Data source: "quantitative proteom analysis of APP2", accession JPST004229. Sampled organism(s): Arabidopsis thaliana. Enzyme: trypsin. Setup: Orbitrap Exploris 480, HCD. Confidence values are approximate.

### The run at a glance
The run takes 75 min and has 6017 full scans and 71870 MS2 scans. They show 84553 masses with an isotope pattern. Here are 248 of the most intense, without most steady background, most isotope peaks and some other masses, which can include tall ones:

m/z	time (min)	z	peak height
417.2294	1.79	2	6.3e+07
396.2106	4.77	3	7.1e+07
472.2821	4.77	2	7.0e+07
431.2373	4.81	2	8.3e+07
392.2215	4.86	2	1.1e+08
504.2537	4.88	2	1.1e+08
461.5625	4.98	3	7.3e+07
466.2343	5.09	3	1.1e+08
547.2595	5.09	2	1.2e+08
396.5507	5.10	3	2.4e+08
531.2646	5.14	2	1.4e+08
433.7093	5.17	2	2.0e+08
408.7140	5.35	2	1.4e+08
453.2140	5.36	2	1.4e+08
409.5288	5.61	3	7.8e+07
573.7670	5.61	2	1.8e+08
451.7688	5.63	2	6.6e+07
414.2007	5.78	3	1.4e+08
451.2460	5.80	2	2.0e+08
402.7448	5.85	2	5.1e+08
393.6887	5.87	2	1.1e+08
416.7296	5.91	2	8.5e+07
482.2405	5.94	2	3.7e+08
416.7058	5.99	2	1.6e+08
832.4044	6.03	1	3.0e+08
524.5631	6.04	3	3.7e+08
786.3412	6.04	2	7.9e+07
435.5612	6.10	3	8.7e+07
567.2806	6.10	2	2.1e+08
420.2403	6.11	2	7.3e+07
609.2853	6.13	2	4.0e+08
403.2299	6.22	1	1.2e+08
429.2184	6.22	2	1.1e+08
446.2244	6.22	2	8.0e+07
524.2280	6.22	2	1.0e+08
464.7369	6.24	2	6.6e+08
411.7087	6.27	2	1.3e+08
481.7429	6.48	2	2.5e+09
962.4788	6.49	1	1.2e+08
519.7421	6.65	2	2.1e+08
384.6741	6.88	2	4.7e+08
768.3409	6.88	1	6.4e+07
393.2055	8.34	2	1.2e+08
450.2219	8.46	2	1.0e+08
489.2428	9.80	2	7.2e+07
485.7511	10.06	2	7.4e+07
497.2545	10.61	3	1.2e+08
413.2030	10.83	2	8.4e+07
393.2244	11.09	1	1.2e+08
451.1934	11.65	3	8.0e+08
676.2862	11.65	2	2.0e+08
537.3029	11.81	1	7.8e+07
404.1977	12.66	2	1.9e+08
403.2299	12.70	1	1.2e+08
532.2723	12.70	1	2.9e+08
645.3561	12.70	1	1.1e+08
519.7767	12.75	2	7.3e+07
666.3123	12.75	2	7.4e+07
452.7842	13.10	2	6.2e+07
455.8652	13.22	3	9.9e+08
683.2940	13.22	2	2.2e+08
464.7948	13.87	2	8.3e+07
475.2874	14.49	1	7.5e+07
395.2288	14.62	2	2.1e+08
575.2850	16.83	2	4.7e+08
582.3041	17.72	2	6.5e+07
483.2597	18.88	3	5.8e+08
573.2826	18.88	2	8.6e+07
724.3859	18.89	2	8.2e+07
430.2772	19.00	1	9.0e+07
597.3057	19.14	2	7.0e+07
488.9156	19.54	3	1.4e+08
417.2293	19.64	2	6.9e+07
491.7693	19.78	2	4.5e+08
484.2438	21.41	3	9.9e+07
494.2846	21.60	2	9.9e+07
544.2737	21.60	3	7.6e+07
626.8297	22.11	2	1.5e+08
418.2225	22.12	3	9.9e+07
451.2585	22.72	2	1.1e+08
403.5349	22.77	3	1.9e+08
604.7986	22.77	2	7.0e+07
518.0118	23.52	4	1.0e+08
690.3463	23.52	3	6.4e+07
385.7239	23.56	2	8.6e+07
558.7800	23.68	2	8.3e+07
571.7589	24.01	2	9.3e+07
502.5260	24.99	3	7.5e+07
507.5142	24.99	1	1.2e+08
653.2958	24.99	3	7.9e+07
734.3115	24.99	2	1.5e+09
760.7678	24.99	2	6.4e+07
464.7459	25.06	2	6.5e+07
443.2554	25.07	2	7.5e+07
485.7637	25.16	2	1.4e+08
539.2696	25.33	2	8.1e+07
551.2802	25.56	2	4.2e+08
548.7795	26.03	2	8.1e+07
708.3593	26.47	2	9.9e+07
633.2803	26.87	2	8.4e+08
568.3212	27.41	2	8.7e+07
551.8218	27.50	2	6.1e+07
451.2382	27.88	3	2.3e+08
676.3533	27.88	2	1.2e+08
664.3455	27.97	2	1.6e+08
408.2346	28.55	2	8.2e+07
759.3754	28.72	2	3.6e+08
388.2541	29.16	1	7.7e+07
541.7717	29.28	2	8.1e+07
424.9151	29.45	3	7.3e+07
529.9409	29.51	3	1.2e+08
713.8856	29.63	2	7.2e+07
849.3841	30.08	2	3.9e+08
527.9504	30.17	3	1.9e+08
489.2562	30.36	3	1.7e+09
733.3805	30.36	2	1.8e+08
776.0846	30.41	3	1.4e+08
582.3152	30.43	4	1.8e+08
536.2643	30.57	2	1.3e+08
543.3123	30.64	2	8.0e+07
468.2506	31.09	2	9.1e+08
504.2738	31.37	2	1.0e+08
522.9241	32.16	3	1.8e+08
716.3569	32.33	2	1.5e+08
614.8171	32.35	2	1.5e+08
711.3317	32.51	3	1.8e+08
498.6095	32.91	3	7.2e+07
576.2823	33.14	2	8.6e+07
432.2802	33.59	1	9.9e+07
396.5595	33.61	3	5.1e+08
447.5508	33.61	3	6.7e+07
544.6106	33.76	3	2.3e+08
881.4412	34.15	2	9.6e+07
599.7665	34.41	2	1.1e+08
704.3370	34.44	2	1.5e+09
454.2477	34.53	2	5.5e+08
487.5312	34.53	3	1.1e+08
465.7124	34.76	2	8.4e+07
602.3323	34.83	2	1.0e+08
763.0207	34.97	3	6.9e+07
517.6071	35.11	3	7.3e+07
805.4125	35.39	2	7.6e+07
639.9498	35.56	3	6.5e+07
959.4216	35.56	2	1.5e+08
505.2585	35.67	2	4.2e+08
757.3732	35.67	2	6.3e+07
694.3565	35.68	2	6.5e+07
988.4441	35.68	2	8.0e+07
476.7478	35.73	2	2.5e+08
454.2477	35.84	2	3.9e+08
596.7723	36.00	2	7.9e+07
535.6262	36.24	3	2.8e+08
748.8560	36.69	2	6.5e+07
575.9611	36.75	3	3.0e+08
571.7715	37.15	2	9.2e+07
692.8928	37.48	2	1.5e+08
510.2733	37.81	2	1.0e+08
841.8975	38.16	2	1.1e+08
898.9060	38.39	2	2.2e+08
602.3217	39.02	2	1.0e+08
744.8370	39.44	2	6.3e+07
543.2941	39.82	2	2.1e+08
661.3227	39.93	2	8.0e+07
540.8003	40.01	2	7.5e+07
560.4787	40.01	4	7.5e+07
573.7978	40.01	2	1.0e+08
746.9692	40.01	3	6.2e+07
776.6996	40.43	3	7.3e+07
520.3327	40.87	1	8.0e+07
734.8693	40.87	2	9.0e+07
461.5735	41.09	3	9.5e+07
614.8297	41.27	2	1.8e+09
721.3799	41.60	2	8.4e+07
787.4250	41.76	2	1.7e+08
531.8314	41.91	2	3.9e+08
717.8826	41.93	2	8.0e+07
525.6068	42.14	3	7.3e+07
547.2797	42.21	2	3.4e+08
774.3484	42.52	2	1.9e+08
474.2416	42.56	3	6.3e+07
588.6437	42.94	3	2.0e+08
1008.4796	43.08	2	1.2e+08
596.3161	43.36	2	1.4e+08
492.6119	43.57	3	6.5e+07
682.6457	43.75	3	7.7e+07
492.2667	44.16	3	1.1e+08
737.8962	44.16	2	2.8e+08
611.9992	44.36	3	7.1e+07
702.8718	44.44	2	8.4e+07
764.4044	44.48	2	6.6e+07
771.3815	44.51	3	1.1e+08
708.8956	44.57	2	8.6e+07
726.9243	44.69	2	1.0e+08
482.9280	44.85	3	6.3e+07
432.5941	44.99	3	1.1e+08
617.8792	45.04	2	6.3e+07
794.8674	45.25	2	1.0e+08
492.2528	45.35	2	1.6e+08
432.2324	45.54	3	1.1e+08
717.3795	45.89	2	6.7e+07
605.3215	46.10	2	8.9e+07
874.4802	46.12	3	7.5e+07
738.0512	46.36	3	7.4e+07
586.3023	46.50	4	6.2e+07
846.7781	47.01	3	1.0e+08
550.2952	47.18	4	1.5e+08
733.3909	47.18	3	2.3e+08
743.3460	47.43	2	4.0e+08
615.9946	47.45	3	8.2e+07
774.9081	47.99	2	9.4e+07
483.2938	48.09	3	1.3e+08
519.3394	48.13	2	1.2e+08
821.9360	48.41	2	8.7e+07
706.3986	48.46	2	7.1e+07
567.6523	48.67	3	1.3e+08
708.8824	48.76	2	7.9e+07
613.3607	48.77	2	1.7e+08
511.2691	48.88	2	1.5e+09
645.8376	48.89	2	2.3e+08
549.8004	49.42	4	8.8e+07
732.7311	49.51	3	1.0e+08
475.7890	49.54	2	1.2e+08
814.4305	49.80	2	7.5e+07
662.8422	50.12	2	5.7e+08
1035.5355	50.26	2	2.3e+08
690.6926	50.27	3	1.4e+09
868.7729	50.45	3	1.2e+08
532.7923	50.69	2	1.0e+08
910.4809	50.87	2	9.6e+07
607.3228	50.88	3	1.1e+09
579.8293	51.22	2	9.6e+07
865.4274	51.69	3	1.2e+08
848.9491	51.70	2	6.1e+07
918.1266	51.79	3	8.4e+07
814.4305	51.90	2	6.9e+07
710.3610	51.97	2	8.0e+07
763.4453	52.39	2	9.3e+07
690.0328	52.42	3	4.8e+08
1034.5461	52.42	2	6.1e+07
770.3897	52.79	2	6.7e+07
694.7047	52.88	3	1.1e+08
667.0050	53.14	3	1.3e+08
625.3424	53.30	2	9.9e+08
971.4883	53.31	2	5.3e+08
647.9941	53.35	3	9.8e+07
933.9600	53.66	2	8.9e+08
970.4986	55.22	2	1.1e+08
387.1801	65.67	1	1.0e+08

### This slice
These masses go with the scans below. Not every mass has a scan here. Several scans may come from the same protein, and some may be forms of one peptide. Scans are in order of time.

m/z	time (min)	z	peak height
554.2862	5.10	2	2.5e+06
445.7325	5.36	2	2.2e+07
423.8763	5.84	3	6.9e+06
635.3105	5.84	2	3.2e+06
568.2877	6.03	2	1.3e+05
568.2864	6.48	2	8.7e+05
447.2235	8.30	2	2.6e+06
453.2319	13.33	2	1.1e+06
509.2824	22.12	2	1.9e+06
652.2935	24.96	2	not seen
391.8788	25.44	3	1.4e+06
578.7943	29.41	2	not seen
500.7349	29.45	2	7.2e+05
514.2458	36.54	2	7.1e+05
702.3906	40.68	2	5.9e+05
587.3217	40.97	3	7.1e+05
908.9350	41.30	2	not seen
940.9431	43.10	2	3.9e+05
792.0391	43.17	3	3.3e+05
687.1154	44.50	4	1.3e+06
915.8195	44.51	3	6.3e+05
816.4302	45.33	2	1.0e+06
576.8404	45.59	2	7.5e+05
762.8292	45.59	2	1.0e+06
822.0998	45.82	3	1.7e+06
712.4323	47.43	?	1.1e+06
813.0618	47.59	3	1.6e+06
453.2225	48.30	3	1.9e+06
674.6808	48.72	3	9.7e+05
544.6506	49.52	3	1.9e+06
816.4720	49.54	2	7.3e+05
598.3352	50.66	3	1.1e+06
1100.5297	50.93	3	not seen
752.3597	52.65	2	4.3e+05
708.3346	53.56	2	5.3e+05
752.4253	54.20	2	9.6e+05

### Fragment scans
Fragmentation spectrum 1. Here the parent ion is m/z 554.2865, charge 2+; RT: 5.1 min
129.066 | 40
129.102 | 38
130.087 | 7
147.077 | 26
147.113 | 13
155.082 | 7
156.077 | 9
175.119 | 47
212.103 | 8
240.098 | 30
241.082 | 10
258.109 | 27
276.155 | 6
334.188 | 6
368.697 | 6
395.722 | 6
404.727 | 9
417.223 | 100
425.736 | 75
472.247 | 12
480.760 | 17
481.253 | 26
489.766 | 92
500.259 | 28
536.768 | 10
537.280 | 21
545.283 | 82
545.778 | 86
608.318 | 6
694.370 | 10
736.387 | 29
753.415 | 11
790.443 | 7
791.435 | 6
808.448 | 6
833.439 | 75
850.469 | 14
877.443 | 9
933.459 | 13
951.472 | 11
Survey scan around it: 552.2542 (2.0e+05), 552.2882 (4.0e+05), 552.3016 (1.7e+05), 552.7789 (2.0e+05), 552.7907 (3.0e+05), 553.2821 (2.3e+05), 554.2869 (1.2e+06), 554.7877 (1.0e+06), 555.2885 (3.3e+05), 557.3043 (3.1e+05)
Fragment assignments: y1 +R 175.119 | y4 +PNN 500.259 | y6 +PR 753.415 | y7 +P 850.469 | y7^2+ 425.736 | y8^2+ +Q 489.766 | b2 +EQ 258.109 | b5 +PPR 608.318 | b8 +PNN 933.459 | y6-NH3 736.387 | y6-NH3^2+ 368.697 | y7-NH3 833.439 | y7-NH3^2+ 417.223 | y8-NH3^2+ 481.253 | b2-H2O 240.098 | b2-NH3 241.082 | precursor-H2O^2+ 545.283 | precursor-NH3^2+ 545.778 | int(PN) 212.103
Peptide matches:
* EQPPRPNNR (99%)

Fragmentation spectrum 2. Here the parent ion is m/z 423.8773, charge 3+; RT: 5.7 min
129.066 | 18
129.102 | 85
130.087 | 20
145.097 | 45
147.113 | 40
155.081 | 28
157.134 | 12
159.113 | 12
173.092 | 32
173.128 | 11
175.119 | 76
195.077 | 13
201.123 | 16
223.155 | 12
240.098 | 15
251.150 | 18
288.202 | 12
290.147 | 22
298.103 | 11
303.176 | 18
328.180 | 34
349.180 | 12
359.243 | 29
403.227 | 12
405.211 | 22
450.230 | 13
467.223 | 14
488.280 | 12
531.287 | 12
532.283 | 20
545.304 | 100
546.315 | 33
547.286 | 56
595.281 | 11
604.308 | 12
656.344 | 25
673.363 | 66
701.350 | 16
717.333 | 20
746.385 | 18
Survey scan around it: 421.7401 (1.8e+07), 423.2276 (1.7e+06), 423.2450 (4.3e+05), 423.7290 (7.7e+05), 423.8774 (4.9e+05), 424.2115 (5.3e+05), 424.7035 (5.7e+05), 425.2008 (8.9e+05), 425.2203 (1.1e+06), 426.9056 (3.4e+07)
Fragment assignments: y1 +R 175.119 | y3 +SS 349.180 | y4 +T 450.230 | y5 +P 547.286 | b2 +HL 251.150 | b4 +SE 467.223 | b5 +Q 595.281 | a2 223.155
Peptide matches:
* HLSEQQPTSSR (99%)

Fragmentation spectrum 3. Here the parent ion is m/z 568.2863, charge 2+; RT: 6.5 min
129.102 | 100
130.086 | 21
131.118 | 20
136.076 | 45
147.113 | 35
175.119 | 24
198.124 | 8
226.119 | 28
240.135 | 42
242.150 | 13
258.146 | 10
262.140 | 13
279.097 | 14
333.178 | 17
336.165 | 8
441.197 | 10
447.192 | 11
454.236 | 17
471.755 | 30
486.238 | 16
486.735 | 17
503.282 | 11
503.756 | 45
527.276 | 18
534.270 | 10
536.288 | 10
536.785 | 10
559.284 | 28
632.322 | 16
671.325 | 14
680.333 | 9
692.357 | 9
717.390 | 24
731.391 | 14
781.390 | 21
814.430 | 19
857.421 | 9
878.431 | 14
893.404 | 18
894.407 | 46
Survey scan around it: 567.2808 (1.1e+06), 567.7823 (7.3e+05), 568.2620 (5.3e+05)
Fragment assignments: y1 +K 147.113 | y2 +D 262.140 | y3 +A 333.178 | y5 +AV 503.282 | y6 +E 632.322 | y7 +V 731.391 | y8 +M(ox) 878.431 | y9^2+ +K 503.756 | b2 +EK 258.146 | y1-H2O 129.102 | y1-NH3 130.086 | y8-CH4SO 814.430 | b2-H2O 240.135 | b4-H2O 486.238 | b8-NH3 857.421 | precursor-CH4SO^2+ 536.288 | precursor-H2O^2+ 559.284 | int(AVA) 242.150 | int(M(ox)VEA) 447.192 | precursor-CH4SO^2+ 13C 536.785
Peptide matches:
* EKM(ox)VEAVADK (99%)

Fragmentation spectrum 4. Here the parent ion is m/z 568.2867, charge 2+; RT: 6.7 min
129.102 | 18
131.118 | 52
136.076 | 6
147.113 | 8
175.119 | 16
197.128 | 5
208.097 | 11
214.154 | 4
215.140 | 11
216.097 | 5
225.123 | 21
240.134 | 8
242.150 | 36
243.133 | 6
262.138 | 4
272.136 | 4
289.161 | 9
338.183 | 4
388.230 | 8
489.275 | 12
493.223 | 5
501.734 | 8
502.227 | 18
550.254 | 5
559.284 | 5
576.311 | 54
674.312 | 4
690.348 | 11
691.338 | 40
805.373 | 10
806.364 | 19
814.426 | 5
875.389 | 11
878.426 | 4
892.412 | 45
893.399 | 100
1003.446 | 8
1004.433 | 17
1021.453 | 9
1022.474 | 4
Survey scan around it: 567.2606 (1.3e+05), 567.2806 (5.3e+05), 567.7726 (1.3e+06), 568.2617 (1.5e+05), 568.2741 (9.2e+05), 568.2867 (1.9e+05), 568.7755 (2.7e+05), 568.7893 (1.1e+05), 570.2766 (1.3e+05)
Same precursor as scan 3 and at about the same time. Recurring here: that scan's y1, y2 and y8.
Fragment assignments: y1 +K 147.113 | y2 +D 262.138 | y8 878.426 | y1-H2O 129.102 | y8-CH4SO 814.426 | b2-H2O 240.134 | precursor-H2O^2+ 559.284
Peptide matches:
* EKM(ox)VEAVADK (75%)

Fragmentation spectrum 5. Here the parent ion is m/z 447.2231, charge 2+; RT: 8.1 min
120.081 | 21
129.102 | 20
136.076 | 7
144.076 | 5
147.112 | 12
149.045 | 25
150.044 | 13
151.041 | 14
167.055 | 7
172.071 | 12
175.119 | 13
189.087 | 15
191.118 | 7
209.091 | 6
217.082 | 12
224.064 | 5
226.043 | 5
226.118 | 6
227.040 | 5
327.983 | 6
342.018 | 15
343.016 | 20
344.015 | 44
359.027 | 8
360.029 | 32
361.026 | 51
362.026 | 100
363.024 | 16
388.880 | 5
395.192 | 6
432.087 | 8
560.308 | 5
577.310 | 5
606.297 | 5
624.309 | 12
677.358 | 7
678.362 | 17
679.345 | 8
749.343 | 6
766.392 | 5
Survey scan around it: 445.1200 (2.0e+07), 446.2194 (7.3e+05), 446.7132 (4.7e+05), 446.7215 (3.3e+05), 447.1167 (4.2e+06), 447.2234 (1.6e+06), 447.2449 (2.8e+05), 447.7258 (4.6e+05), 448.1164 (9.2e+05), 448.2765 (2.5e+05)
Fragment assignments: y1 +K 147.112 | y3 +M(ox)T 395.192 | b2 +NG 172.071 | y1-H2O 129.102 | a2 144.076
Peptide matches:
* NGVEVM(ox)TK (90%)

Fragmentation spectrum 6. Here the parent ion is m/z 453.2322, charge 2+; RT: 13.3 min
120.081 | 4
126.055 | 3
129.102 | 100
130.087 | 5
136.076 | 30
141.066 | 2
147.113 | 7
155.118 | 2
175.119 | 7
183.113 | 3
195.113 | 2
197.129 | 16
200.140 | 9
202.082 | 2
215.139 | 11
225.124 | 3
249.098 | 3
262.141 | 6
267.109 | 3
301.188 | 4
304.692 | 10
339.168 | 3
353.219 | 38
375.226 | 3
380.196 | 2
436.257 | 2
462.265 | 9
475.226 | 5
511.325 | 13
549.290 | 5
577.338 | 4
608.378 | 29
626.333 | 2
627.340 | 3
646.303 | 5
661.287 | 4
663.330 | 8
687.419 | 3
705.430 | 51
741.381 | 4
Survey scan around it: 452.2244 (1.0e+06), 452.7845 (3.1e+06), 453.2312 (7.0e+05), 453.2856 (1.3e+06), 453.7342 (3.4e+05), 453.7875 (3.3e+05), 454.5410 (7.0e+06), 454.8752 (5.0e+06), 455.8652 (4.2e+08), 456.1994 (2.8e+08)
Fragment assignments: y1 +K 147.113 | y2 +D 262.141 | y3 +L 375.226 | y4 +S 462.265 | y5 +S 549.290 | y6 +N 663.330 | y1-H2O 129.102 | y1-NH3 130.087 | y6-NH3 646.303 | y7-NH3^2+ 380.196 | b2-H2O 225.124 | b3-H2O 339.168 | a2 215.139
Peptide matches:
* ELNSSLDK (99%)

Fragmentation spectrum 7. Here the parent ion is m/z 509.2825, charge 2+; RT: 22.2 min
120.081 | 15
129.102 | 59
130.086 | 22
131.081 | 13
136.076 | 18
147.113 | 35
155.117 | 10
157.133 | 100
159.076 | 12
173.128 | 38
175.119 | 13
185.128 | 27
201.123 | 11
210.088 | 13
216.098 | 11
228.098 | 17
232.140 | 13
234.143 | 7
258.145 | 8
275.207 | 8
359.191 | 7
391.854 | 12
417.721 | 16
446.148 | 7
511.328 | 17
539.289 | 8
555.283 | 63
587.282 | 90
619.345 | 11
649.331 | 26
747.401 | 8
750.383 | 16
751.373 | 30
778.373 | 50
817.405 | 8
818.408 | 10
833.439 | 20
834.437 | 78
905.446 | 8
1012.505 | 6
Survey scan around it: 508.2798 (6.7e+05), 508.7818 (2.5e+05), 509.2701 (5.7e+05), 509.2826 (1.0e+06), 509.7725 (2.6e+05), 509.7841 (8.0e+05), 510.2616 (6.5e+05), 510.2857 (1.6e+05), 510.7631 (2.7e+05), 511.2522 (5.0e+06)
Fragment assignments: y1 +K 147.113 | y2 +K 275.207 | y7 833.439 | b2 +AL 185.128 | y1-H2O 129.102 | y1-NH3 130.086 | a2 157.133 | int(SQDD) 446.148
Peptide matches:
* ALSQDDLKK (50%)

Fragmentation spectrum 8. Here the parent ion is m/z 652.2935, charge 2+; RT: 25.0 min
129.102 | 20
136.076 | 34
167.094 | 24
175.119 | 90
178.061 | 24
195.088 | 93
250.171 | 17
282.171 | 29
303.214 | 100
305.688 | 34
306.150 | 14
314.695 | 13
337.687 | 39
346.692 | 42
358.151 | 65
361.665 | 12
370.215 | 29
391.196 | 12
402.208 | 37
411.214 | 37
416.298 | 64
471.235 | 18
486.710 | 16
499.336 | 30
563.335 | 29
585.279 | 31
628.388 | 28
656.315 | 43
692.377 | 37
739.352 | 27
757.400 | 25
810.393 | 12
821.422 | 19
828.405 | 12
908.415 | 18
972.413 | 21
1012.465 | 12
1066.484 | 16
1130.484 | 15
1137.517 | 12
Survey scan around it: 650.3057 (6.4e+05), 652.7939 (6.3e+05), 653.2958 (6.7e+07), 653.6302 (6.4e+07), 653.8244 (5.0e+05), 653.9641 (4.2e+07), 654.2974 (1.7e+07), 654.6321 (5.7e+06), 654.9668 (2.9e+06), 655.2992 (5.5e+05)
Fragment assignments: y1 +R 175.119 | y3 +SE 391.196 | y8 1012.465 | imm Y 136.076
Peptide matches:
* YQEYITDSER (90%)

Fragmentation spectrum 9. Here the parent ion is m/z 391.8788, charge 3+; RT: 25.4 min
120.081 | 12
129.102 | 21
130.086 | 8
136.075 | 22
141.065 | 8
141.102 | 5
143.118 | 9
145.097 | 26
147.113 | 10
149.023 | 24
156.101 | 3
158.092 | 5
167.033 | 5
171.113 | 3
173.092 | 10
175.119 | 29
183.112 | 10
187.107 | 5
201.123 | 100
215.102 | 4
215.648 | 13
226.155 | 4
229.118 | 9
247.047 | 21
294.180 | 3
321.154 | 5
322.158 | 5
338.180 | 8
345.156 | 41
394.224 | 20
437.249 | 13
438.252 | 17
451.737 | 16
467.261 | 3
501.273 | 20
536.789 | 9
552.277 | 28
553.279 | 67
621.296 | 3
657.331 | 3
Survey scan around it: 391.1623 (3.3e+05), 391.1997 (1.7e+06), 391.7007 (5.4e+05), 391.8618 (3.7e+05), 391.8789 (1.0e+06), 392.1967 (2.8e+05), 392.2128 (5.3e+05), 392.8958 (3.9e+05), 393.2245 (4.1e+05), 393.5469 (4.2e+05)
Fragment assignments: y1 +R 175.119 | y3^2+ +VR 215.648 | y6^2+ +IED 394.224 | y7^2+ +D 451.737 | y8^2+ +V 501.273 | y9^2+ +A 536.789 | b2 +TA 173.092 | y1-NH3 158.092 | y5-NH3 657.331 | a2 145.097
Peptide matches:
* TAVDIEDVRR (99%)

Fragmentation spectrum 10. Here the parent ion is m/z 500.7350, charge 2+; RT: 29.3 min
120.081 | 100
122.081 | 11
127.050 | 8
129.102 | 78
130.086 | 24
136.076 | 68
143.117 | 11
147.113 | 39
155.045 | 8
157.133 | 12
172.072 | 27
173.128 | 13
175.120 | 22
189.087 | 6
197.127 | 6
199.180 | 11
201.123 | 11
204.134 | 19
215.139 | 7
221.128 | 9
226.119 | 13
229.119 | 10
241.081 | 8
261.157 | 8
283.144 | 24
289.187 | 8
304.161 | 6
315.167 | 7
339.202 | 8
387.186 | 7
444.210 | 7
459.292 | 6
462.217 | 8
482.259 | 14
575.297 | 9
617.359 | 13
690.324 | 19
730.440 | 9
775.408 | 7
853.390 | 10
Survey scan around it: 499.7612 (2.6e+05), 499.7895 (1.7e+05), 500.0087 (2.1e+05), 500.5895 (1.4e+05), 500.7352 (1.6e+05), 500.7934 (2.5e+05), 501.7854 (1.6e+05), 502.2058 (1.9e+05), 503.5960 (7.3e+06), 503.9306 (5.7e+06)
Fragment assignments: y1 +K 147.113 | y2 +G 204.134 | y4 +EE 462.217 | y5 +I 575.297 | y6 +D 690.324 | y7 +Y 853.390 | y1-H2O 129.102 | y1-NH3 130.086 | y3-H2O 315.167 | y4-H2O 444.210 | a2 283.144 | int(DI-CO) 201.123 | int(DI) 229.119 | imm F 120.081 | imm Y 136.076
Peptide matches:
* FYDIEEGK (99%)

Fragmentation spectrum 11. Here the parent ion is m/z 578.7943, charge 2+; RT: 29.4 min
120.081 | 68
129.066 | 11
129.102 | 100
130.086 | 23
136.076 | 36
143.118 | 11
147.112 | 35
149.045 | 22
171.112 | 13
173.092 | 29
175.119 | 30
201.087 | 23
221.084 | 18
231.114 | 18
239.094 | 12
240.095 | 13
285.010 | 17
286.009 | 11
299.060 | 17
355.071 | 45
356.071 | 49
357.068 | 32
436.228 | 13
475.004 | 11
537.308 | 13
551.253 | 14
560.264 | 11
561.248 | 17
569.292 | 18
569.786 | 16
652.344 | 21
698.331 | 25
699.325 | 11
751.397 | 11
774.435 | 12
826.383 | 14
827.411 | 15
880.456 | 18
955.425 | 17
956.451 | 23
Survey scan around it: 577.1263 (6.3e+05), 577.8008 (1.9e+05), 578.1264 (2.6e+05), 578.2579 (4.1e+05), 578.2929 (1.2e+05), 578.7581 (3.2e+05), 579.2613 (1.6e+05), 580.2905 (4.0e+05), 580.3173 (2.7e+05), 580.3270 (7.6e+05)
Fragment assignments: y1 +K 147.112 | y4 +SFR 537.308 | y5 +D 652.344 | y6 +V 751.397 | y7 +E 880.456 | y1-H2O 129.102 | y1-NH3 130.086 | precursor-H2O^2+ 569.292 | precursor-NH3^2+ 569.786 | imm F 120.081
Peptide matches:
* QFEVDSFRK picked at isotope +1 (99%)

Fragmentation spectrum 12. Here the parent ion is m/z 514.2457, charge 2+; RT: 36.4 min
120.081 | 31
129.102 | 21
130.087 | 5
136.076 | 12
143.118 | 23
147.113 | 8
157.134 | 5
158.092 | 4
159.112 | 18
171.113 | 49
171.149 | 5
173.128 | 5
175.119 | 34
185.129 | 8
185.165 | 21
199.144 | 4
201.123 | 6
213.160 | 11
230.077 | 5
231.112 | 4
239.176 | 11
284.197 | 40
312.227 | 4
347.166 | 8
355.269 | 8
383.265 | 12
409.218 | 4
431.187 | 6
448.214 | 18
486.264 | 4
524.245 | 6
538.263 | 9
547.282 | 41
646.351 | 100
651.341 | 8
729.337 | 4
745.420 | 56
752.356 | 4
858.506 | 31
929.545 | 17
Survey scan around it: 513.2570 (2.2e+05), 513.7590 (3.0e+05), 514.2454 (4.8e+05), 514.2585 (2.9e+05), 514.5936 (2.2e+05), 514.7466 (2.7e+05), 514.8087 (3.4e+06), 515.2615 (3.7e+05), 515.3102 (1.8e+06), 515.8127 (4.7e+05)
Fragment assignments: y1 +R 175.119 | y3 +SF 409.218 | y4 +D 524.245 | y6 +EV 752.356 | y1-NH3 158.092 | imm F 120.081
Peptide matches:
* QFEVDSFR (90%)
Further peaks fit a co-eluting peptide: VALVVVTGDR [z=2] - b2 171.113 | b3 284.197 | y3 347.166 | b4 383.265 | y4 448.214 | y5 547.282 | y6 646.351 | y7 745.420 | y8 858.506 | y9 929.545

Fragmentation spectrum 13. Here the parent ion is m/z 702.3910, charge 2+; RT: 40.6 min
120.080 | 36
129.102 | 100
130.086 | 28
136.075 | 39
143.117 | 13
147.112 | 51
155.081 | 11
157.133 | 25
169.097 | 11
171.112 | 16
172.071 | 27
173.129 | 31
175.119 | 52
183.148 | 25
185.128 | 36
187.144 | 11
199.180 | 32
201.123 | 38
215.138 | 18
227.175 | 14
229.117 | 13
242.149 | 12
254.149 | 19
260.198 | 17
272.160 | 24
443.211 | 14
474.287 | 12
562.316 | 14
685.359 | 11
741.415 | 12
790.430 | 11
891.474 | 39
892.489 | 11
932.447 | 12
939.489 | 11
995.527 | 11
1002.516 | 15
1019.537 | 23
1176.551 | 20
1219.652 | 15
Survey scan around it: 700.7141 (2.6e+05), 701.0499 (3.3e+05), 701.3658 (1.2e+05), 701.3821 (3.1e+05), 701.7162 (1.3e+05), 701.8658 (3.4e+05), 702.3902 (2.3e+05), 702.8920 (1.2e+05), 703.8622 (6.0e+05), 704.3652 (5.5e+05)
Fragment assignments: y1 +K 147.112 | y5 562.316 | y7 +EV 790.430 | y8 +T 891.474 | y9 +Q 1019.537 | y11 +SL 1219.652 | b2 +IA 185.128 | b3 +S 272.160 | y1-H2O 129.102 | y1-NH3 130.086 | y9-NH3 1002.516 | b3-H2O 254.149 | a2 157.133
Peptide matches:
* IASLQTEVSSLQK (98%)

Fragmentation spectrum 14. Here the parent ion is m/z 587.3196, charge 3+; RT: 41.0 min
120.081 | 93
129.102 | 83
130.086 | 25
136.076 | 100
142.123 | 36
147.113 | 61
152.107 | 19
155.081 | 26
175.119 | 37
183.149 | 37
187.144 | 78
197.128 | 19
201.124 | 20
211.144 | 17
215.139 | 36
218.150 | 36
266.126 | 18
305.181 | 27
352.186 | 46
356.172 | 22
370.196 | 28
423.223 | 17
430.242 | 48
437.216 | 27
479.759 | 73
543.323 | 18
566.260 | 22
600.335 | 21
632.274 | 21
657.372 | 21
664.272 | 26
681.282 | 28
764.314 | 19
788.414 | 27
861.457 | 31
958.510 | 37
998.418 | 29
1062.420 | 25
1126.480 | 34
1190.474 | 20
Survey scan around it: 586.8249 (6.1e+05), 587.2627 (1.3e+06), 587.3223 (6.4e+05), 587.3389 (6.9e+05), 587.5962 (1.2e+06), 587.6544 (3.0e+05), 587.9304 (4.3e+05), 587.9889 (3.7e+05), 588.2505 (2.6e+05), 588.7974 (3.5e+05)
Fragment assignments: y1 +K 147.113 | y5 543.323 | y6 +G 600.335 | y8 +ST 788.414 | y1-H2O 129.102 | y1-NH3 130.086 | b2-NH3 211.144 | imm Y 136.076
Peptide matches:
* KVIPLEEYSTGPEGLK (90%)
Further peaks fit a co-eluting peptide: ITPGFNLPASR [z=2] - y1 175.119 | b2 215.139 | y4 430.242 | y6 657.372 | y8 861.457 | y9 958.510

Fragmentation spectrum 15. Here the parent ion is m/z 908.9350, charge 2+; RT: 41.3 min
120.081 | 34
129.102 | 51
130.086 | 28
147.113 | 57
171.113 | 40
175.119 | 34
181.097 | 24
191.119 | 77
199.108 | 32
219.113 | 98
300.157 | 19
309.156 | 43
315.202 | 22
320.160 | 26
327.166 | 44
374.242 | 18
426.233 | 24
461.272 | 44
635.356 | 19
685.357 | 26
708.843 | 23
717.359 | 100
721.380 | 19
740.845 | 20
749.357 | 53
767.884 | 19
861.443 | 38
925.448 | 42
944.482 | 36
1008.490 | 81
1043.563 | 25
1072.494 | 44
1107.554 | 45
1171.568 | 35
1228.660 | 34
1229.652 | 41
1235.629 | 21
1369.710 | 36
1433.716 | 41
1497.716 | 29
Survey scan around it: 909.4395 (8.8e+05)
Fragment assignments: y1 +K 147.113 | y3 +NL 374.242 | y4 +S 461.272 | y8 925.448 | y9 +M(ox) 1072.494 | y10 +V 1171.568 | y13 +PTQ 1497.716 | y13^2+ 749.357 | b2 +AF 219.113 | b3 +T 320.160 | y1-H2O 129.102 | y1-NH3 130.086 | y9-CH4SO 1008.490 | y10-CH4SO 1107.554 | y13-CH4SO 1433.716 | y13-CH4SO^2+ 717.359 | y13-NH3^2+ 740.845 | a2 191.119 | int(TPT) 300.157 | int(PTQ-H2O) 309.156 | int(PTQ) 327.166 | int(PTQV) 426.233 | imm F 120.081
Peptide matches:
* AFTPTQVM(ox)GMM(diox)LSNLK (45%)
* AFTPTQVM(ox)GM(diox)MLSNLK (40%)
These differ only in where the modification sits.

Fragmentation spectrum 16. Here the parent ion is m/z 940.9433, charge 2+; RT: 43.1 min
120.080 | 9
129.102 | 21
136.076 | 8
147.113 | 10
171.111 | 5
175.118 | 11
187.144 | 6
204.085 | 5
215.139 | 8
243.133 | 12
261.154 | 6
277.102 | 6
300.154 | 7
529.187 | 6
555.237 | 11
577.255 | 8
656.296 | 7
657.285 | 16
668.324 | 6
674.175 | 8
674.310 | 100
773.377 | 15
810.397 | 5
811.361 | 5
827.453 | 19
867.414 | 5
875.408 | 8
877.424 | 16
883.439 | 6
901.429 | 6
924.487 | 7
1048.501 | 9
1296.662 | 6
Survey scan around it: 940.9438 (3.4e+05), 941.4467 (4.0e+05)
Fragment assignments: y1 +K 147.113 | y2 +N 261.154 | y5 +SND 577.255 | y6 +P 674.310 | y7 +V 773.377 | y8 +Q 901.429 | y9 +F 1048.501 | b2 +IE 243.133 | b3 +G 300.154 | y1-H2O 129.102 | y6-H2O 656.296 | y6-NH3 657.285 | y15-NH3^2+ 811.361 | a2 215.139 | imm F 120.080
Peptide matches:
* IEGFGNTNFQVPSNDNK (99%)

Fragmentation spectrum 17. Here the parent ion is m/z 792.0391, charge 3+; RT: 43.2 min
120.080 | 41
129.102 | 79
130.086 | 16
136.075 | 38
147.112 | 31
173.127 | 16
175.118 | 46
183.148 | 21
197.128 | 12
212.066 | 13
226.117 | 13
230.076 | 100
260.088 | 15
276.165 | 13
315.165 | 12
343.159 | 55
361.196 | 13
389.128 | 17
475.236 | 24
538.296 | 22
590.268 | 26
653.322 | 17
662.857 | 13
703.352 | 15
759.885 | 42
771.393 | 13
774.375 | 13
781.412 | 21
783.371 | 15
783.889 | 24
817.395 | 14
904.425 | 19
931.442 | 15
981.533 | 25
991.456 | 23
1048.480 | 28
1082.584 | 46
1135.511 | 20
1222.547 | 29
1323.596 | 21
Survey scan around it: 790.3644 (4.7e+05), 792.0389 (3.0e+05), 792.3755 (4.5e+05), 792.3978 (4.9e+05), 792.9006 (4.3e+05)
Fragment assignments: y1 +R 175.118 | y2 +W 361.196 | y3 +N 475.236 | y4 +D 590.268 | y5 +I 703.352 | y6 +N 817.395 | y7 +S 904.425 | y8 +S 991.456 | y9 +G 1048.480 | y10 +S 1135.511 | y11 +S 1222.547 | y12 +T 1323.596 | b2 +DN 230.076 | b3 +L 343.159 | b2-H2O 212.066 | a3 315.165 | int(PQ) 226.117
Peptide matches:
* DNLLGPQANQTSSGSSNIDNWR (99%)
Further peaks fit a co-eluting peptide: SGDELTSLKDYVTR [z=2] - b3 260.088 | y2 276.165 | b4 389.128 | y4 538.296 | y5 653.322 | y8 981.533 | y9 1082.584

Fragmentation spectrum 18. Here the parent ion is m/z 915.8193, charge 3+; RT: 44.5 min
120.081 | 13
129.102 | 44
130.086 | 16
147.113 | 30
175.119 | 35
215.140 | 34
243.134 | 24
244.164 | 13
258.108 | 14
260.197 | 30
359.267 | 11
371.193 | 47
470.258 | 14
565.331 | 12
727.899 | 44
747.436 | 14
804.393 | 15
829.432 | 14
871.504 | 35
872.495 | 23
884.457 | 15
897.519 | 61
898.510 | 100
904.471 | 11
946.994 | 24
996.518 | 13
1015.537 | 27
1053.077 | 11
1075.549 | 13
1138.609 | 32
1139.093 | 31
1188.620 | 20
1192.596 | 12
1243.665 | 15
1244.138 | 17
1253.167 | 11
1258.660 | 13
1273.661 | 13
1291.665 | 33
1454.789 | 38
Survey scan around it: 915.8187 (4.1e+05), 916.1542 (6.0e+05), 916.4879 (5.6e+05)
Fragment assignments: y1 +K 147.113 | y2 +I 260.197 | y3 +V 359.267 | y9 1015.537 | y11 +DK 1258.660 | y13 +PV 1454.789 | y13^2+ 727.899 | y17^2+ 946.994 | y18^2+ +V 996.518 | y19^2+ +L 1053.077 | y21^2+ +GN 1138.609 | b2 +LE 243.134 | b3 +Q 371.193 | b4 +V 470.258 | b11 1192.596 | b12 +V 1291.665 | y1-H2O 129.102 | y1-NH3 130.086 | y23-NH3^2+ 1243.665 | b12-H2O 1273.661 | a2 215.140 | int(EQ) 258.108
Peptide matches:
* LEQVGNLVHDSVPVDKDEANNLVIK (99%)

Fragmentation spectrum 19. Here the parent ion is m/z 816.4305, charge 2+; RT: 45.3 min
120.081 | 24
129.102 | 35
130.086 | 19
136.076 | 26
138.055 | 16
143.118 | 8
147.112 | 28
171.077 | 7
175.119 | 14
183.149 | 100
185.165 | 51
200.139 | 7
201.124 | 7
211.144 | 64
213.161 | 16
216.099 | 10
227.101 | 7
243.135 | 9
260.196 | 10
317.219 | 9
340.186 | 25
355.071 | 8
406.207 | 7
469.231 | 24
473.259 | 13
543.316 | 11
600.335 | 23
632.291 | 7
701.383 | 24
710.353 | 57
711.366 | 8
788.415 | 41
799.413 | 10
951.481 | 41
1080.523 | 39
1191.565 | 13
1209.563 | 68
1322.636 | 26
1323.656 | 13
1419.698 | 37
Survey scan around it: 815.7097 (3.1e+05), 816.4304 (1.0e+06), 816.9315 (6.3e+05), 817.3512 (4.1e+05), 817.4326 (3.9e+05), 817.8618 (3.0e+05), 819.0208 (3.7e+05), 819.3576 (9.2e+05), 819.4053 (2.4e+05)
Relative to scan 14, the neutral mass is about 128.09 Da lighter. Shared peaks include scan 14's y1, y5, y6 and y8.
Fragment assignments: y1 +K 147.112 | y2 +L 260.196 | y3 +G 317.219 | y5 +PE 543.316 | y6 +G 600.335 | y7 +T 701.383 | y8 +S 788.415 | y9 +Y 951.481 | y10 +E 1080.523 | y11 +E 1209.563 | y12 +L 1322.636 | y13 +P 1419.698 | y13^2+ 710.353 | b2 +VI 213.161 | y1-H2O 129.102 | y1-NH3 130.086 | y11-H2O 1191.565 | a2 185.165 | int(IP-CO) 183.149 | int(IP) 211.144 | int(PE) 227.101 | int(LE) 243.135 | int(PLE) 340.186 | int(PLEE) 469.231 | int(PLEEY) 632.291 | imm Y 136.076
Peptide matches:
* VIPLEEYSTGPEGLK (99%)

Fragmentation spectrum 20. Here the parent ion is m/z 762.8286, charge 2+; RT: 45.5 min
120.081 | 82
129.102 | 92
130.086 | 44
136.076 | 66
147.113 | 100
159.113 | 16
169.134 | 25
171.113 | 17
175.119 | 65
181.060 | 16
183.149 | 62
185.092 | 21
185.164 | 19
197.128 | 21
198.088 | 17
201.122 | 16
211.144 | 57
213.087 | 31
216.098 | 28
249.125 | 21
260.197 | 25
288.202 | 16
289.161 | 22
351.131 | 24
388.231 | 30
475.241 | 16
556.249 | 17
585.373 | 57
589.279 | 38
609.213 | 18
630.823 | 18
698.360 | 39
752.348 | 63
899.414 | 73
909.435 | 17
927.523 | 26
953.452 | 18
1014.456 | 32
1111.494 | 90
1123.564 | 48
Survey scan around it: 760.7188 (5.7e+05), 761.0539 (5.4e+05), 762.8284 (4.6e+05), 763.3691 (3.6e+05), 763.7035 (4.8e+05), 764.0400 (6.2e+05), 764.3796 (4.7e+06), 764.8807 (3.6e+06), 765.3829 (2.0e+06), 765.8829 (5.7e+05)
Fragment assignments: y1 +R 175.119 | y2 +N 289.161 | y3 +W 475.241 | y4 +N 589.279 | y5 +Y 752.348 | y6 +F 899.414 | y7 +D 1014.456 | y8 +P 1111.494 | y8^2+ 556.249 | b2-H2O 181.060 | b6-NH3 609.213 | imm F 120.081 | imm Y 136.076
Peptide matches:
* (pyro)-QSTNPDFYNWNR (99%)

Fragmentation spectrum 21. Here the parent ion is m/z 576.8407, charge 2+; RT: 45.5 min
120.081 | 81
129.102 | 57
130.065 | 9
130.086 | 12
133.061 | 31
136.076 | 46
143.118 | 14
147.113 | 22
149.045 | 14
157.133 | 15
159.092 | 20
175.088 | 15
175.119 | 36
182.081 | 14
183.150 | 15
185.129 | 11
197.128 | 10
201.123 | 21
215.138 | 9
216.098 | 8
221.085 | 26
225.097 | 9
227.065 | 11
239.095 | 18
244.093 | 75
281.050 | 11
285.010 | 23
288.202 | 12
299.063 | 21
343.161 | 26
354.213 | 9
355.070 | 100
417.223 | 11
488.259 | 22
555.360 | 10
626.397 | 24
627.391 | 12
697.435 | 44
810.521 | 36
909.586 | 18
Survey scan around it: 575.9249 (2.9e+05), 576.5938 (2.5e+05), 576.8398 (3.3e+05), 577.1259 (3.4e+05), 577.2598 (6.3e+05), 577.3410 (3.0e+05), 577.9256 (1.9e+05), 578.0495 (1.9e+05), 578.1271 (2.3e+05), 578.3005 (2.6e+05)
Fragment assignments: y1 +R 175.119 | y5 555.360 | y6 +A 626.397 | y7 +A 697.435 | y8 +L 810.521 | y9 +V 909.586 | b2 +DQ 244.093 | b3 +V 343.161 | y3-NH3 354.213 | b2-NH3 227.065 | a2 216.098
Peptide matches:
* DQVLAALAPVR (99%)

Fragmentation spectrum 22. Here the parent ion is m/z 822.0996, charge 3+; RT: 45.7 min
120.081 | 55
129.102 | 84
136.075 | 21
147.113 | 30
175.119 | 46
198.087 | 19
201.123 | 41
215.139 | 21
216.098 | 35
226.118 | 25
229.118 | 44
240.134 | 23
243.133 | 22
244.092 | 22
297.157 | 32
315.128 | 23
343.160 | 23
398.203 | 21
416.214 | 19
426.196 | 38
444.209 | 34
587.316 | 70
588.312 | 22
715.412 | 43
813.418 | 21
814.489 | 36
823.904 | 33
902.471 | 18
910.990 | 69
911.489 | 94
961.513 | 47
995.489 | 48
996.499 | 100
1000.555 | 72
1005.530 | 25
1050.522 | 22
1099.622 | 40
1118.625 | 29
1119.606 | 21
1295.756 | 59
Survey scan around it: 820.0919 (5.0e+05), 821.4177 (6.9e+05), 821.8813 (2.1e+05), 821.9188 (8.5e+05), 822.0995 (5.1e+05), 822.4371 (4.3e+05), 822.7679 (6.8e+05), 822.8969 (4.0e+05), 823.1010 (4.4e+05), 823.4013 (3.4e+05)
Fragment assignments: y1 +R 175.119 | y5 587.316 | y6 +K 715.412 | y7 +V 814.489 | y8 +W 1000.555 | y9 +V 1099.622 | y11 +PV 1295.756 | y16^2+ 910.990 | y17^2+ +T 961.513 | b2 +VE 229.118 | b3 +N 343.160 | b4 +T 444.209 | y16-NH3^2+ 902.471 | b4-H2O 426.196 | a2 201.123 | a4 416.214 | int(NT-H2O) 198.087 | int(NT) 216.098 | int(PQ) 226.118 | int(EN) 244.092 | int(PQA) 297.157 | int(QAD) 315.128 | int(TPQA) 398.203 | y16^2+ 13C 911.489
Peptide matches:
* VENTVTPQADNPVVWVKPVTDR (99%)

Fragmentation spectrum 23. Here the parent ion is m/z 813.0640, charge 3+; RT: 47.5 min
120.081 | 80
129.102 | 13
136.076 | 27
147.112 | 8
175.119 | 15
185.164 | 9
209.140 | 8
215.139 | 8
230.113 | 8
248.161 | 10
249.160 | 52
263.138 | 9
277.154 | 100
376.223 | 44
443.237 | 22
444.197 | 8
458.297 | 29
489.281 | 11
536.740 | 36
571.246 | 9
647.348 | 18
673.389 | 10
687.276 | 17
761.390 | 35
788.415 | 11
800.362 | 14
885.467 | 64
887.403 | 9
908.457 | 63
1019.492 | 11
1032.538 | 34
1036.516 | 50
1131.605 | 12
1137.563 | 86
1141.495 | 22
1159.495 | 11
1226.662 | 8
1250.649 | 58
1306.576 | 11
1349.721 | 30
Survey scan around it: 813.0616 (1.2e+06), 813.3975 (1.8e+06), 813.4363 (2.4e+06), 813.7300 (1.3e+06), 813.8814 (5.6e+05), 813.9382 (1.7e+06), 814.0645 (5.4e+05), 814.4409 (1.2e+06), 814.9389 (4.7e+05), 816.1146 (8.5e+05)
Fragment assignments: y1 +K 147.112 | y2 +T 248.161 | y4 +PL 458.297 | y6 +NT 673.389 | y7 +D 788.415 | y8 +P 885.467 | y8^2+ 443.237 | y9 +F 1032.538 | y10 +V 1131.605 | b6 687.276 | b7 +L 800.362 | b8 +S 887.403 | b8^2+ 444.197 | b10^2+ +NA 536.740 | b11 +S 1159.495 | b12 +F 1306.576 | y1-H2O 129.102 | b11-H2O 1141.495 | b11-H2O^2+ 571.246 | a2 209.140 | imm F 120.081
Peptide matches:
* HVSDTM(ox)LSNASFVFPDNTPLTK (99%)
Further peaks fit a co-eluting peptide: IYVLTQFNSASLNR [z=2] - y1 175.119 | b2 277.154 | b3 376.223 | y4 489.281 | y6 647.348 | y7 761.390 | y8 908.457 | y9 1036.516 | y10 1137.563 | y11 1250.649 | y12 1349.721

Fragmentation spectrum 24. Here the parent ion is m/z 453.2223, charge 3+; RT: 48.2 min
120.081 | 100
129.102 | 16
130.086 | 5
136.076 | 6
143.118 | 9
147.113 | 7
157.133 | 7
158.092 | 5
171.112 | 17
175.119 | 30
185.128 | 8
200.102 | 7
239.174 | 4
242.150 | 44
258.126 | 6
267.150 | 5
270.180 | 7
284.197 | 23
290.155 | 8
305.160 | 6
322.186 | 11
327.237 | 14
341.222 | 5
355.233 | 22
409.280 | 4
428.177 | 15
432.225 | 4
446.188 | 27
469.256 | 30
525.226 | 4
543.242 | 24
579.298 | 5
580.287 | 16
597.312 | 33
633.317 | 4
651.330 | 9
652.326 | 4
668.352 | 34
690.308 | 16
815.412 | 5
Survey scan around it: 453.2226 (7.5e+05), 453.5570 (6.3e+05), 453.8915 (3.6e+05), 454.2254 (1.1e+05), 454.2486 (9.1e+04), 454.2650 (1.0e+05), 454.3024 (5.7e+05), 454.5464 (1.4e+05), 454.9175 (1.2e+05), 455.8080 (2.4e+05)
Fragment assignments: y1 +R 175.119 | y2 +F 322.186 | y3 +F 469.256 | y4 +Q 597.312 | y5 +A 668.352 | y6 +F 815.412 | b4 446.188 | b5 +P 543.242 | b6 +F 690.308 | y1-NH3 158.092 | y2-NH3 305.160 | y4-NH3 580.287 | y5-NH3 651.330 | b4-H2O 428.177 | b5-H2O 525.226 | int(AQ) 200.102 | imm F 120.081
Peptide matches:
* KDDSPFAQFFR (99%)

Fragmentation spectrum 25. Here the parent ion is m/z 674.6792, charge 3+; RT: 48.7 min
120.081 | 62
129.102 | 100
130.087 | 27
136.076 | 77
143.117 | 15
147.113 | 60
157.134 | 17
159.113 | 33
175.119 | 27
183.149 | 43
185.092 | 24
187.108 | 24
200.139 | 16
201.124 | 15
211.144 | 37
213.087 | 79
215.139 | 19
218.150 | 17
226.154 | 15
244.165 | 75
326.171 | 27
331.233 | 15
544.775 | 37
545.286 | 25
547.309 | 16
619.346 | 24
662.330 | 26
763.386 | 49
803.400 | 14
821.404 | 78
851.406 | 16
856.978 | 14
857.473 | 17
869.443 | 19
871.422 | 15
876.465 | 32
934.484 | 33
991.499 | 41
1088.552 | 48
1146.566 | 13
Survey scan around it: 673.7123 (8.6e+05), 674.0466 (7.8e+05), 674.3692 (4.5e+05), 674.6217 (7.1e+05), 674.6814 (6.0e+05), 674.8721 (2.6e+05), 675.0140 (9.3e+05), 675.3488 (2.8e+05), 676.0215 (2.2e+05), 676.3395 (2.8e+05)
Fragment assignments: y1 +K 147.113 | y2 +A 218.150 | y3 +L 331.233 | y5 +SE 547.309 | y6 +D 662.330 | y7 +T 763.386 | y8 +L 876.465 | y9 +D 991.499 | y10 +P 1088.552 | y10^2+ 544.775 | b5 619.346 | b7 +SD 821.404 | b8 +L 934.484 | b10 +PD 1146.566 | y1-H2O 129.102 | y1-NH3 130.087 | y2-H2O 200.139 | y2-NH3 201.124 | b7-H2O 803.400 | int(LP-CO) 183.149 | int(PD-CO) 185.092 | int(LP) 211.144 | int(PD) 213.087 | int(TL) 215.139 | int(DLP) 326.171 | imm F 120.081
Peptide matches:
* KFETLSDLPDLTDSELAK (75%)

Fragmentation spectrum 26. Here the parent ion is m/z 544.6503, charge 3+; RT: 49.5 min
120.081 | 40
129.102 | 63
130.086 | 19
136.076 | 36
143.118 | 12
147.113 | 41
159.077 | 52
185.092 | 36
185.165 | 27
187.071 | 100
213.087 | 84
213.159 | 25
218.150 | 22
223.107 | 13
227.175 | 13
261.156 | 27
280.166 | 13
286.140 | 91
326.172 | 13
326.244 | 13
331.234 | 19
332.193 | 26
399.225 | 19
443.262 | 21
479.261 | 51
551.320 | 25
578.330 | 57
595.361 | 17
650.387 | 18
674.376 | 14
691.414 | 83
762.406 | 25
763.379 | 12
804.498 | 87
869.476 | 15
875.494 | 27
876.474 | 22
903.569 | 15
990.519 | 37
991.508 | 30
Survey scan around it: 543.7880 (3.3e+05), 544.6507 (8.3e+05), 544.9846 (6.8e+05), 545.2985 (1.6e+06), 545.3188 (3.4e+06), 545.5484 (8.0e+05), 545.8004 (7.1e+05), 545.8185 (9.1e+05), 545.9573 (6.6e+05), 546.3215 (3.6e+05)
Fragment assignments: y1 +K 147.113 | y3 +AL 331.234 | y5 +YG 551.320 | y6 +V 650.387 | b4 443.262 | b8 869.476 | y1-H2O 129.102 | y1-NH3 130.086 | y8-NH3 875.494 | imm Y 136.076
Peptide matches:
* KTNVPLSELVYGALK (90%)
Further peaks fit a co-eluting peptide: DAVLLVFANK [z=2] - b2 187.071 | y2 261.156 | b3 286.140 | y3 332.193 | b4 399.225 | y4 479.261 | y5 578.330 | y6 691.414 | y7 804.498 | y8 903.569

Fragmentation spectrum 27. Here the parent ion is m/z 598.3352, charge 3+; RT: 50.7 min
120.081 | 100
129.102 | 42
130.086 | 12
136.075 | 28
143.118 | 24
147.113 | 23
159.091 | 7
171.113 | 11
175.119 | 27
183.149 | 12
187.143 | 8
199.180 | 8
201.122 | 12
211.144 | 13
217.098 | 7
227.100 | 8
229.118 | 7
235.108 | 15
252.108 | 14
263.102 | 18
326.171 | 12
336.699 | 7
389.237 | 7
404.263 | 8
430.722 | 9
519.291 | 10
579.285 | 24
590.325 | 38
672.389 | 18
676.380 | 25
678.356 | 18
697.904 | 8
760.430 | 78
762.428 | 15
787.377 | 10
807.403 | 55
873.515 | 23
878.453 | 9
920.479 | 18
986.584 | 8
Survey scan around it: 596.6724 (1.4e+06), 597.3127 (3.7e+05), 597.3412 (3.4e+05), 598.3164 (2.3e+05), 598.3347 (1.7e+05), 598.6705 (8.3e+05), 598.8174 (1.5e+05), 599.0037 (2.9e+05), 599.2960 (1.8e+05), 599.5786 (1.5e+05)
Fragment assignments: y1 +R 175.119 | y3 +TK 404.263 | y4 +D 519.291 | y5 +A 590.325 | y7 +GI 760.430 | y8 +L 873.515 | y9 +L 986.584 | b2 +NH 252.108 | b5 +VDL 579.285 | b6 +V 678.356 | b7 +E 807.403 | b8 +L 920.479 | y14-H2O^2+ 762.428 | int(LG-CO) 143.118 | int(LG) 171.113 | int(DL-CO) 201.122 | int(DL) 229.118
Peptide matches:
* NHVDLVELLGIADTKR (99%)

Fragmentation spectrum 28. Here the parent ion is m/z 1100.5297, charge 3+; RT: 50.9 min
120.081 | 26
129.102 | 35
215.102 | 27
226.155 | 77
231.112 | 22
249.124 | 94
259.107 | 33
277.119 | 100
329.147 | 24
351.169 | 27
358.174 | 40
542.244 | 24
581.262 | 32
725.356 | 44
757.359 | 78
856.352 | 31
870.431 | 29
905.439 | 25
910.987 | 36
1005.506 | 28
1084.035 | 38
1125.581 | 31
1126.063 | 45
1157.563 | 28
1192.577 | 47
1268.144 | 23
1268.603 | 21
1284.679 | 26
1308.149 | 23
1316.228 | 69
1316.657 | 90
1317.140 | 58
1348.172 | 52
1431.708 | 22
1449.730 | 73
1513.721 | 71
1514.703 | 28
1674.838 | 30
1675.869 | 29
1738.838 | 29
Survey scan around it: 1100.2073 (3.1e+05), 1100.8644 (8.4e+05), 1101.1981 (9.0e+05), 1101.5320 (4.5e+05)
Fragment assignments: y3 +GM(ox)K 351.169 | y5 +TE 581.262 | y13 1513.721 | y13^2+ 757.359 | y15 +PK 1738.838 | y16^2+ +A 905.439 | y20^2+ 1084.035 | y21^2+ +F 1157.563 | y25^2+ 1348.172 | b2 +EF 277.119 | y1-H2O 129.102 | y13-CH4SO^2+ 725.356 | b2-H2O 259.107 | b3-H2O 358.174 | b8-NH3 856.352 | a2 249.124 | int(VD) 215.102 | int(PK) 226.155 | int(VDN) 329.147 | imm F 120.081
Peptide matches:
* EFVDNPNGLFSAQAAPKPPPAM(ox)YFITEGM(ox)K (90%)

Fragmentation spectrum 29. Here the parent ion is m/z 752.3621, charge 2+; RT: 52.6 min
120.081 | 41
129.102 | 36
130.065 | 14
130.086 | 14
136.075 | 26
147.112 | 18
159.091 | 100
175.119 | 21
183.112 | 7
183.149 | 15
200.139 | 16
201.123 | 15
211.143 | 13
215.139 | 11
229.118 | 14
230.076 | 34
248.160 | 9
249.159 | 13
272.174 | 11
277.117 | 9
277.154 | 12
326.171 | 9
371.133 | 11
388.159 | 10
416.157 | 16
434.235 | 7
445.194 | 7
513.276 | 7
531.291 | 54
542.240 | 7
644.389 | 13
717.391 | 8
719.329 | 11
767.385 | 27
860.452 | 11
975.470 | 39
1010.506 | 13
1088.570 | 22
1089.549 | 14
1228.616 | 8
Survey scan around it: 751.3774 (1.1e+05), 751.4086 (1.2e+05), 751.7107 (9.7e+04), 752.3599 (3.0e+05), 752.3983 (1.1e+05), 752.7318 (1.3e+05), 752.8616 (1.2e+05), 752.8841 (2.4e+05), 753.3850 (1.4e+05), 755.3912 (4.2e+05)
Fragment assignments: y1 +K 147.112 | y2 +T 248.160 | y3 +W 434.235 | y4 +P 531.291 | y7 +TDL 860.452 | y8 +D 975.470 | y9 +I 1088.570 | b2 +DN 230.076 | b3 +W 416.157 | y1-H2O 129.102 | y1-NH3 130.086 | y4-H2O 513.276 | a3 388.159 | int(LP-CO) 183.149 | int(ID-CO) 201.123 | int(LP) 211.143 | int(ID) 229.118 | int(DLP) 326.171 | int(IDTD) 445.194 | imm W 159.091
Peptide matches:
* DNWIDTDLPWTK (99%)

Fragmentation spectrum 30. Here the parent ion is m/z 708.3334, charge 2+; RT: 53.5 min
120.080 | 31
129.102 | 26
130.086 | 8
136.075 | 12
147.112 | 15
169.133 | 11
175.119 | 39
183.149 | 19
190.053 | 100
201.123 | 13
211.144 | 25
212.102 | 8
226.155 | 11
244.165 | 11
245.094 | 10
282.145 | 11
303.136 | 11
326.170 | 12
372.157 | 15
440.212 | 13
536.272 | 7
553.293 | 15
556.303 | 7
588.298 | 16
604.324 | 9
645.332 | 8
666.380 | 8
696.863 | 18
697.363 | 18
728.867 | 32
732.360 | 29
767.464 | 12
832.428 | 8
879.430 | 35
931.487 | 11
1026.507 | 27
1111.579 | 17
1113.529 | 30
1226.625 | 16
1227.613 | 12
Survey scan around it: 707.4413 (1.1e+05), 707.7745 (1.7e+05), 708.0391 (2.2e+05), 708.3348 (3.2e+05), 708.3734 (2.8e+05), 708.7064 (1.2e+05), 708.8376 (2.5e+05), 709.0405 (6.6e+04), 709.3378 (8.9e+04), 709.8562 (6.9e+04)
Fragment assignments: y1 +R 175.119 | y5 645.332 | y6 +S 732.360 | y7 +F 879.430 | y7^2+ 440.212 | y8 +F 1026.507 | y9 +S 1113.529 | y10 +L 1226.625 | b1 +(ac)-M(ox) 190.053 | b2 +L 303.136 | b3-CH4SO 326.170 | b3-H2O 372.157 | int(LS) 201.123 | imm F 120.080
Peptide matches:
* (ac)-M(ox)LSFFSNQIDR (99%)

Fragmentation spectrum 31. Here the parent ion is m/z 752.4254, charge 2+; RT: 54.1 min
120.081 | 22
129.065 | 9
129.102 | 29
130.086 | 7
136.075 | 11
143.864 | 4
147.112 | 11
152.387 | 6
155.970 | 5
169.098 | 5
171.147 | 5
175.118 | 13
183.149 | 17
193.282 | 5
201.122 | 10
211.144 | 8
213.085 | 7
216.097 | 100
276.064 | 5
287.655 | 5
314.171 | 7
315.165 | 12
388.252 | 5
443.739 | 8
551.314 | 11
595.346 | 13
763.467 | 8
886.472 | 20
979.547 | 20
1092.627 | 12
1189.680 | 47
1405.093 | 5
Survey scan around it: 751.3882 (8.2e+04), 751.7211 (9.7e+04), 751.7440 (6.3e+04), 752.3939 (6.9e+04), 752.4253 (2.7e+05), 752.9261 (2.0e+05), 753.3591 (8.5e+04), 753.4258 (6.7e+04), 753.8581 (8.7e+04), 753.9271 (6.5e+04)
Relative to scan 26, this peptide measures about 128.09 Da lighter. Shared peaks include scan 26's y1 and y5. Shifted by that mass: that scan's b4 to 315.165 (b3 here).
Fragment assignments: y1 +K 147.112 | y4 +GAL 388.252 | y5 +Y 551.314 | y7 +LV 763.467 | y9 +SE 979.547 | y10 +L 1092.627 | y11 +P 1189.680 | y11^2+ 595.346 | b2 +TN 216.097 | b3 +V 315.165 | y1-H2O 129.102 | y1-NH3 130.086 | int(GA) 129.065 | int(PL-CO) 183.149 | int(LS) 201.122 | int(PL) 211.144 | imm Y 136.075
Peptide matches:
* TNVPLSELVYGALK (99%)

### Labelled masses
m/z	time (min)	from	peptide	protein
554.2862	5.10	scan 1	EQPPRPNNR	RPL36C
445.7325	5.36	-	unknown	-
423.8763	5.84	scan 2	HLSEQQPTSSR	T11I11.160
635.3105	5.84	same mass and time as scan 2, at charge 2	HLSEQQPTSSR	T11I11.160
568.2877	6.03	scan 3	EKM(ox)VEAVADK	RPI3
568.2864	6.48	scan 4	EKM(ox)VEAVADK (uncertain)	RPI3, if the peptide is right
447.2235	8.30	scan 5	NGVEVM(ox)TK	RPI3
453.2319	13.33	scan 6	ELNSSLDK	hypothetical protein (A0A7G2F590)
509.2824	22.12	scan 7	ALSQDDLKK (uncertain)	RPI3, if the peptide is right
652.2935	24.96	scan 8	YQEYITDSER	HSP70-15 (or a close relative)
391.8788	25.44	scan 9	TAVDIEDVRR	CPK7 (or a close relative)
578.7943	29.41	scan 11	QFEVDSFRK picked at isotope +1	At5g27470
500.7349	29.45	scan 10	FYDIEEGK	FKBP18
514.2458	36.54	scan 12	QFEVDSFR	At5g27470
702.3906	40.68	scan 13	IASLQTEVSSLQK	hypothetical protein (A0A7G2F590)
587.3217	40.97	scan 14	KVIPLEEYSTGPEGLK	FKBP18
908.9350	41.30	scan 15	AFTPTQVM(ox)GMM(diox)LSNLK (site uncertain)	HSP70-15 (or a close relative)
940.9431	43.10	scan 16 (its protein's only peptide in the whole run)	IEGFGNTNFQVPSNDNK	MTV1 (rests on one peptide)
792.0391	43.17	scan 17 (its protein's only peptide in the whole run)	DNLLGPQANQTSSGSSNIDNWR	TOM2AH1 (rests on one peptide)
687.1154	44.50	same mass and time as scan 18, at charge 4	LEQVGNLVHDSVPVDKDEANNLVIK	At5g27470
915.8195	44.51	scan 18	LEQVGNLVHDSVPVDKDEANNLVIK	At5g27470
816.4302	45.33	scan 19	VIPLEEYSTGPEGLK	FKBP18
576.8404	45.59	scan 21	DQVLAALAPVR	PAE11
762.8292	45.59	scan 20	(pyro)-QSTNPDFYNWNR	PAE11 (or a close relative)
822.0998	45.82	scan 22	VENTVTPQADNPVVWVKPVTDR	T11I11.160
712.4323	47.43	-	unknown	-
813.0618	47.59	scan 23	HVSDTM(ox)LSNASFVFPDNTPLTK	ASN2
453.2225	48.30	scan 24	KDDSPFAQFFR	Uncharacterized protein At5g13720 (Q8L645)
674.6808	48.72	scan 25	KFETLSDLPDLTDSELAK (uncertain)	-
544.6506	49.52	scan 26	KTNVPLSELVYGALK	HSP70-15 (or a close relative)
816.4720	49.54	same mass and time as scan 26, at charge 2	KTNVPLSELVYGALK	HSP70-15 (or a close relative)
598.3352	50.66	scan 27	NHVDLVELLGIADTKR	At5g27470
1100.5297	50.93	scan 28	EFVDNPNGLFSAQAAPKPPPAM(ox)YFITEGM(ox)K	FKBP18
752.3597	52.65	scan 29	DNWIDTDLPWTK	T11I11.160
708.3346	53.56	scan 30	(ac)-M(ox)LSFFSNQIDR	T11I11.160
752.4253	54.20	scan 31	TNVPLSELVYGALK	HSP70-15 (or a close relative)

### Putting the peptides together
- Scans 2, 22, 29 and 30: 4 peptides of AT4g34920/F11I11_160 (T11I11.160, Q9SW43). These scans cover residues 1-11, 214-225, 232-242 and 248-269 of its 318 residues.
- Scans 3 and 5: 2 peptides of Probable ribose-5-phosphate isomerase 3, chloroplastic (RPI3, Q9S726). These scans cover residues 149-158 and 269-276 of its 276 residues. Scans 4 and 7 may belong here too.
- Scans 6 and 13: 2 peptides of hypothetical protein (AT9943_LOCUS17204, A0A7G2F590). These scans cover residues 85-97 and 151-158 of its 437 residues.
- Scans 8, 15, 26 and 31: 4 peptides of Heat shock 70 kDa protein 15 (HSP70-15, F4HQD4). These scans cover residues 111-126, 581-595 and 641-650 of its 831 residues. Each could also come from a close relative.
- Scans 10, 14, 19 and 28: 4 peptides of Peptidyl-prolyl cis-trans isomerase FKBP18, chloroplastic (FKBP18, Q9LM71). These scans cover residues 78-101 and 158-187 of its 232 residues.
- Scans 11, 12, 18 and 27: 4 peptides of Serine--tRNA ligase, cytoplasmic (At5g27470, Q39230). These scans cover residues 46-54, 105-129 and 145-160 of its 451 residues.
- Scans 20 and 21: 2 peptides of Pectin acetylesterase 11 (PAE11, Q9FH82). These scans cover residues 104-115 and 309-319 of its 391 residues. 1 of the peptides could also come from a close relative.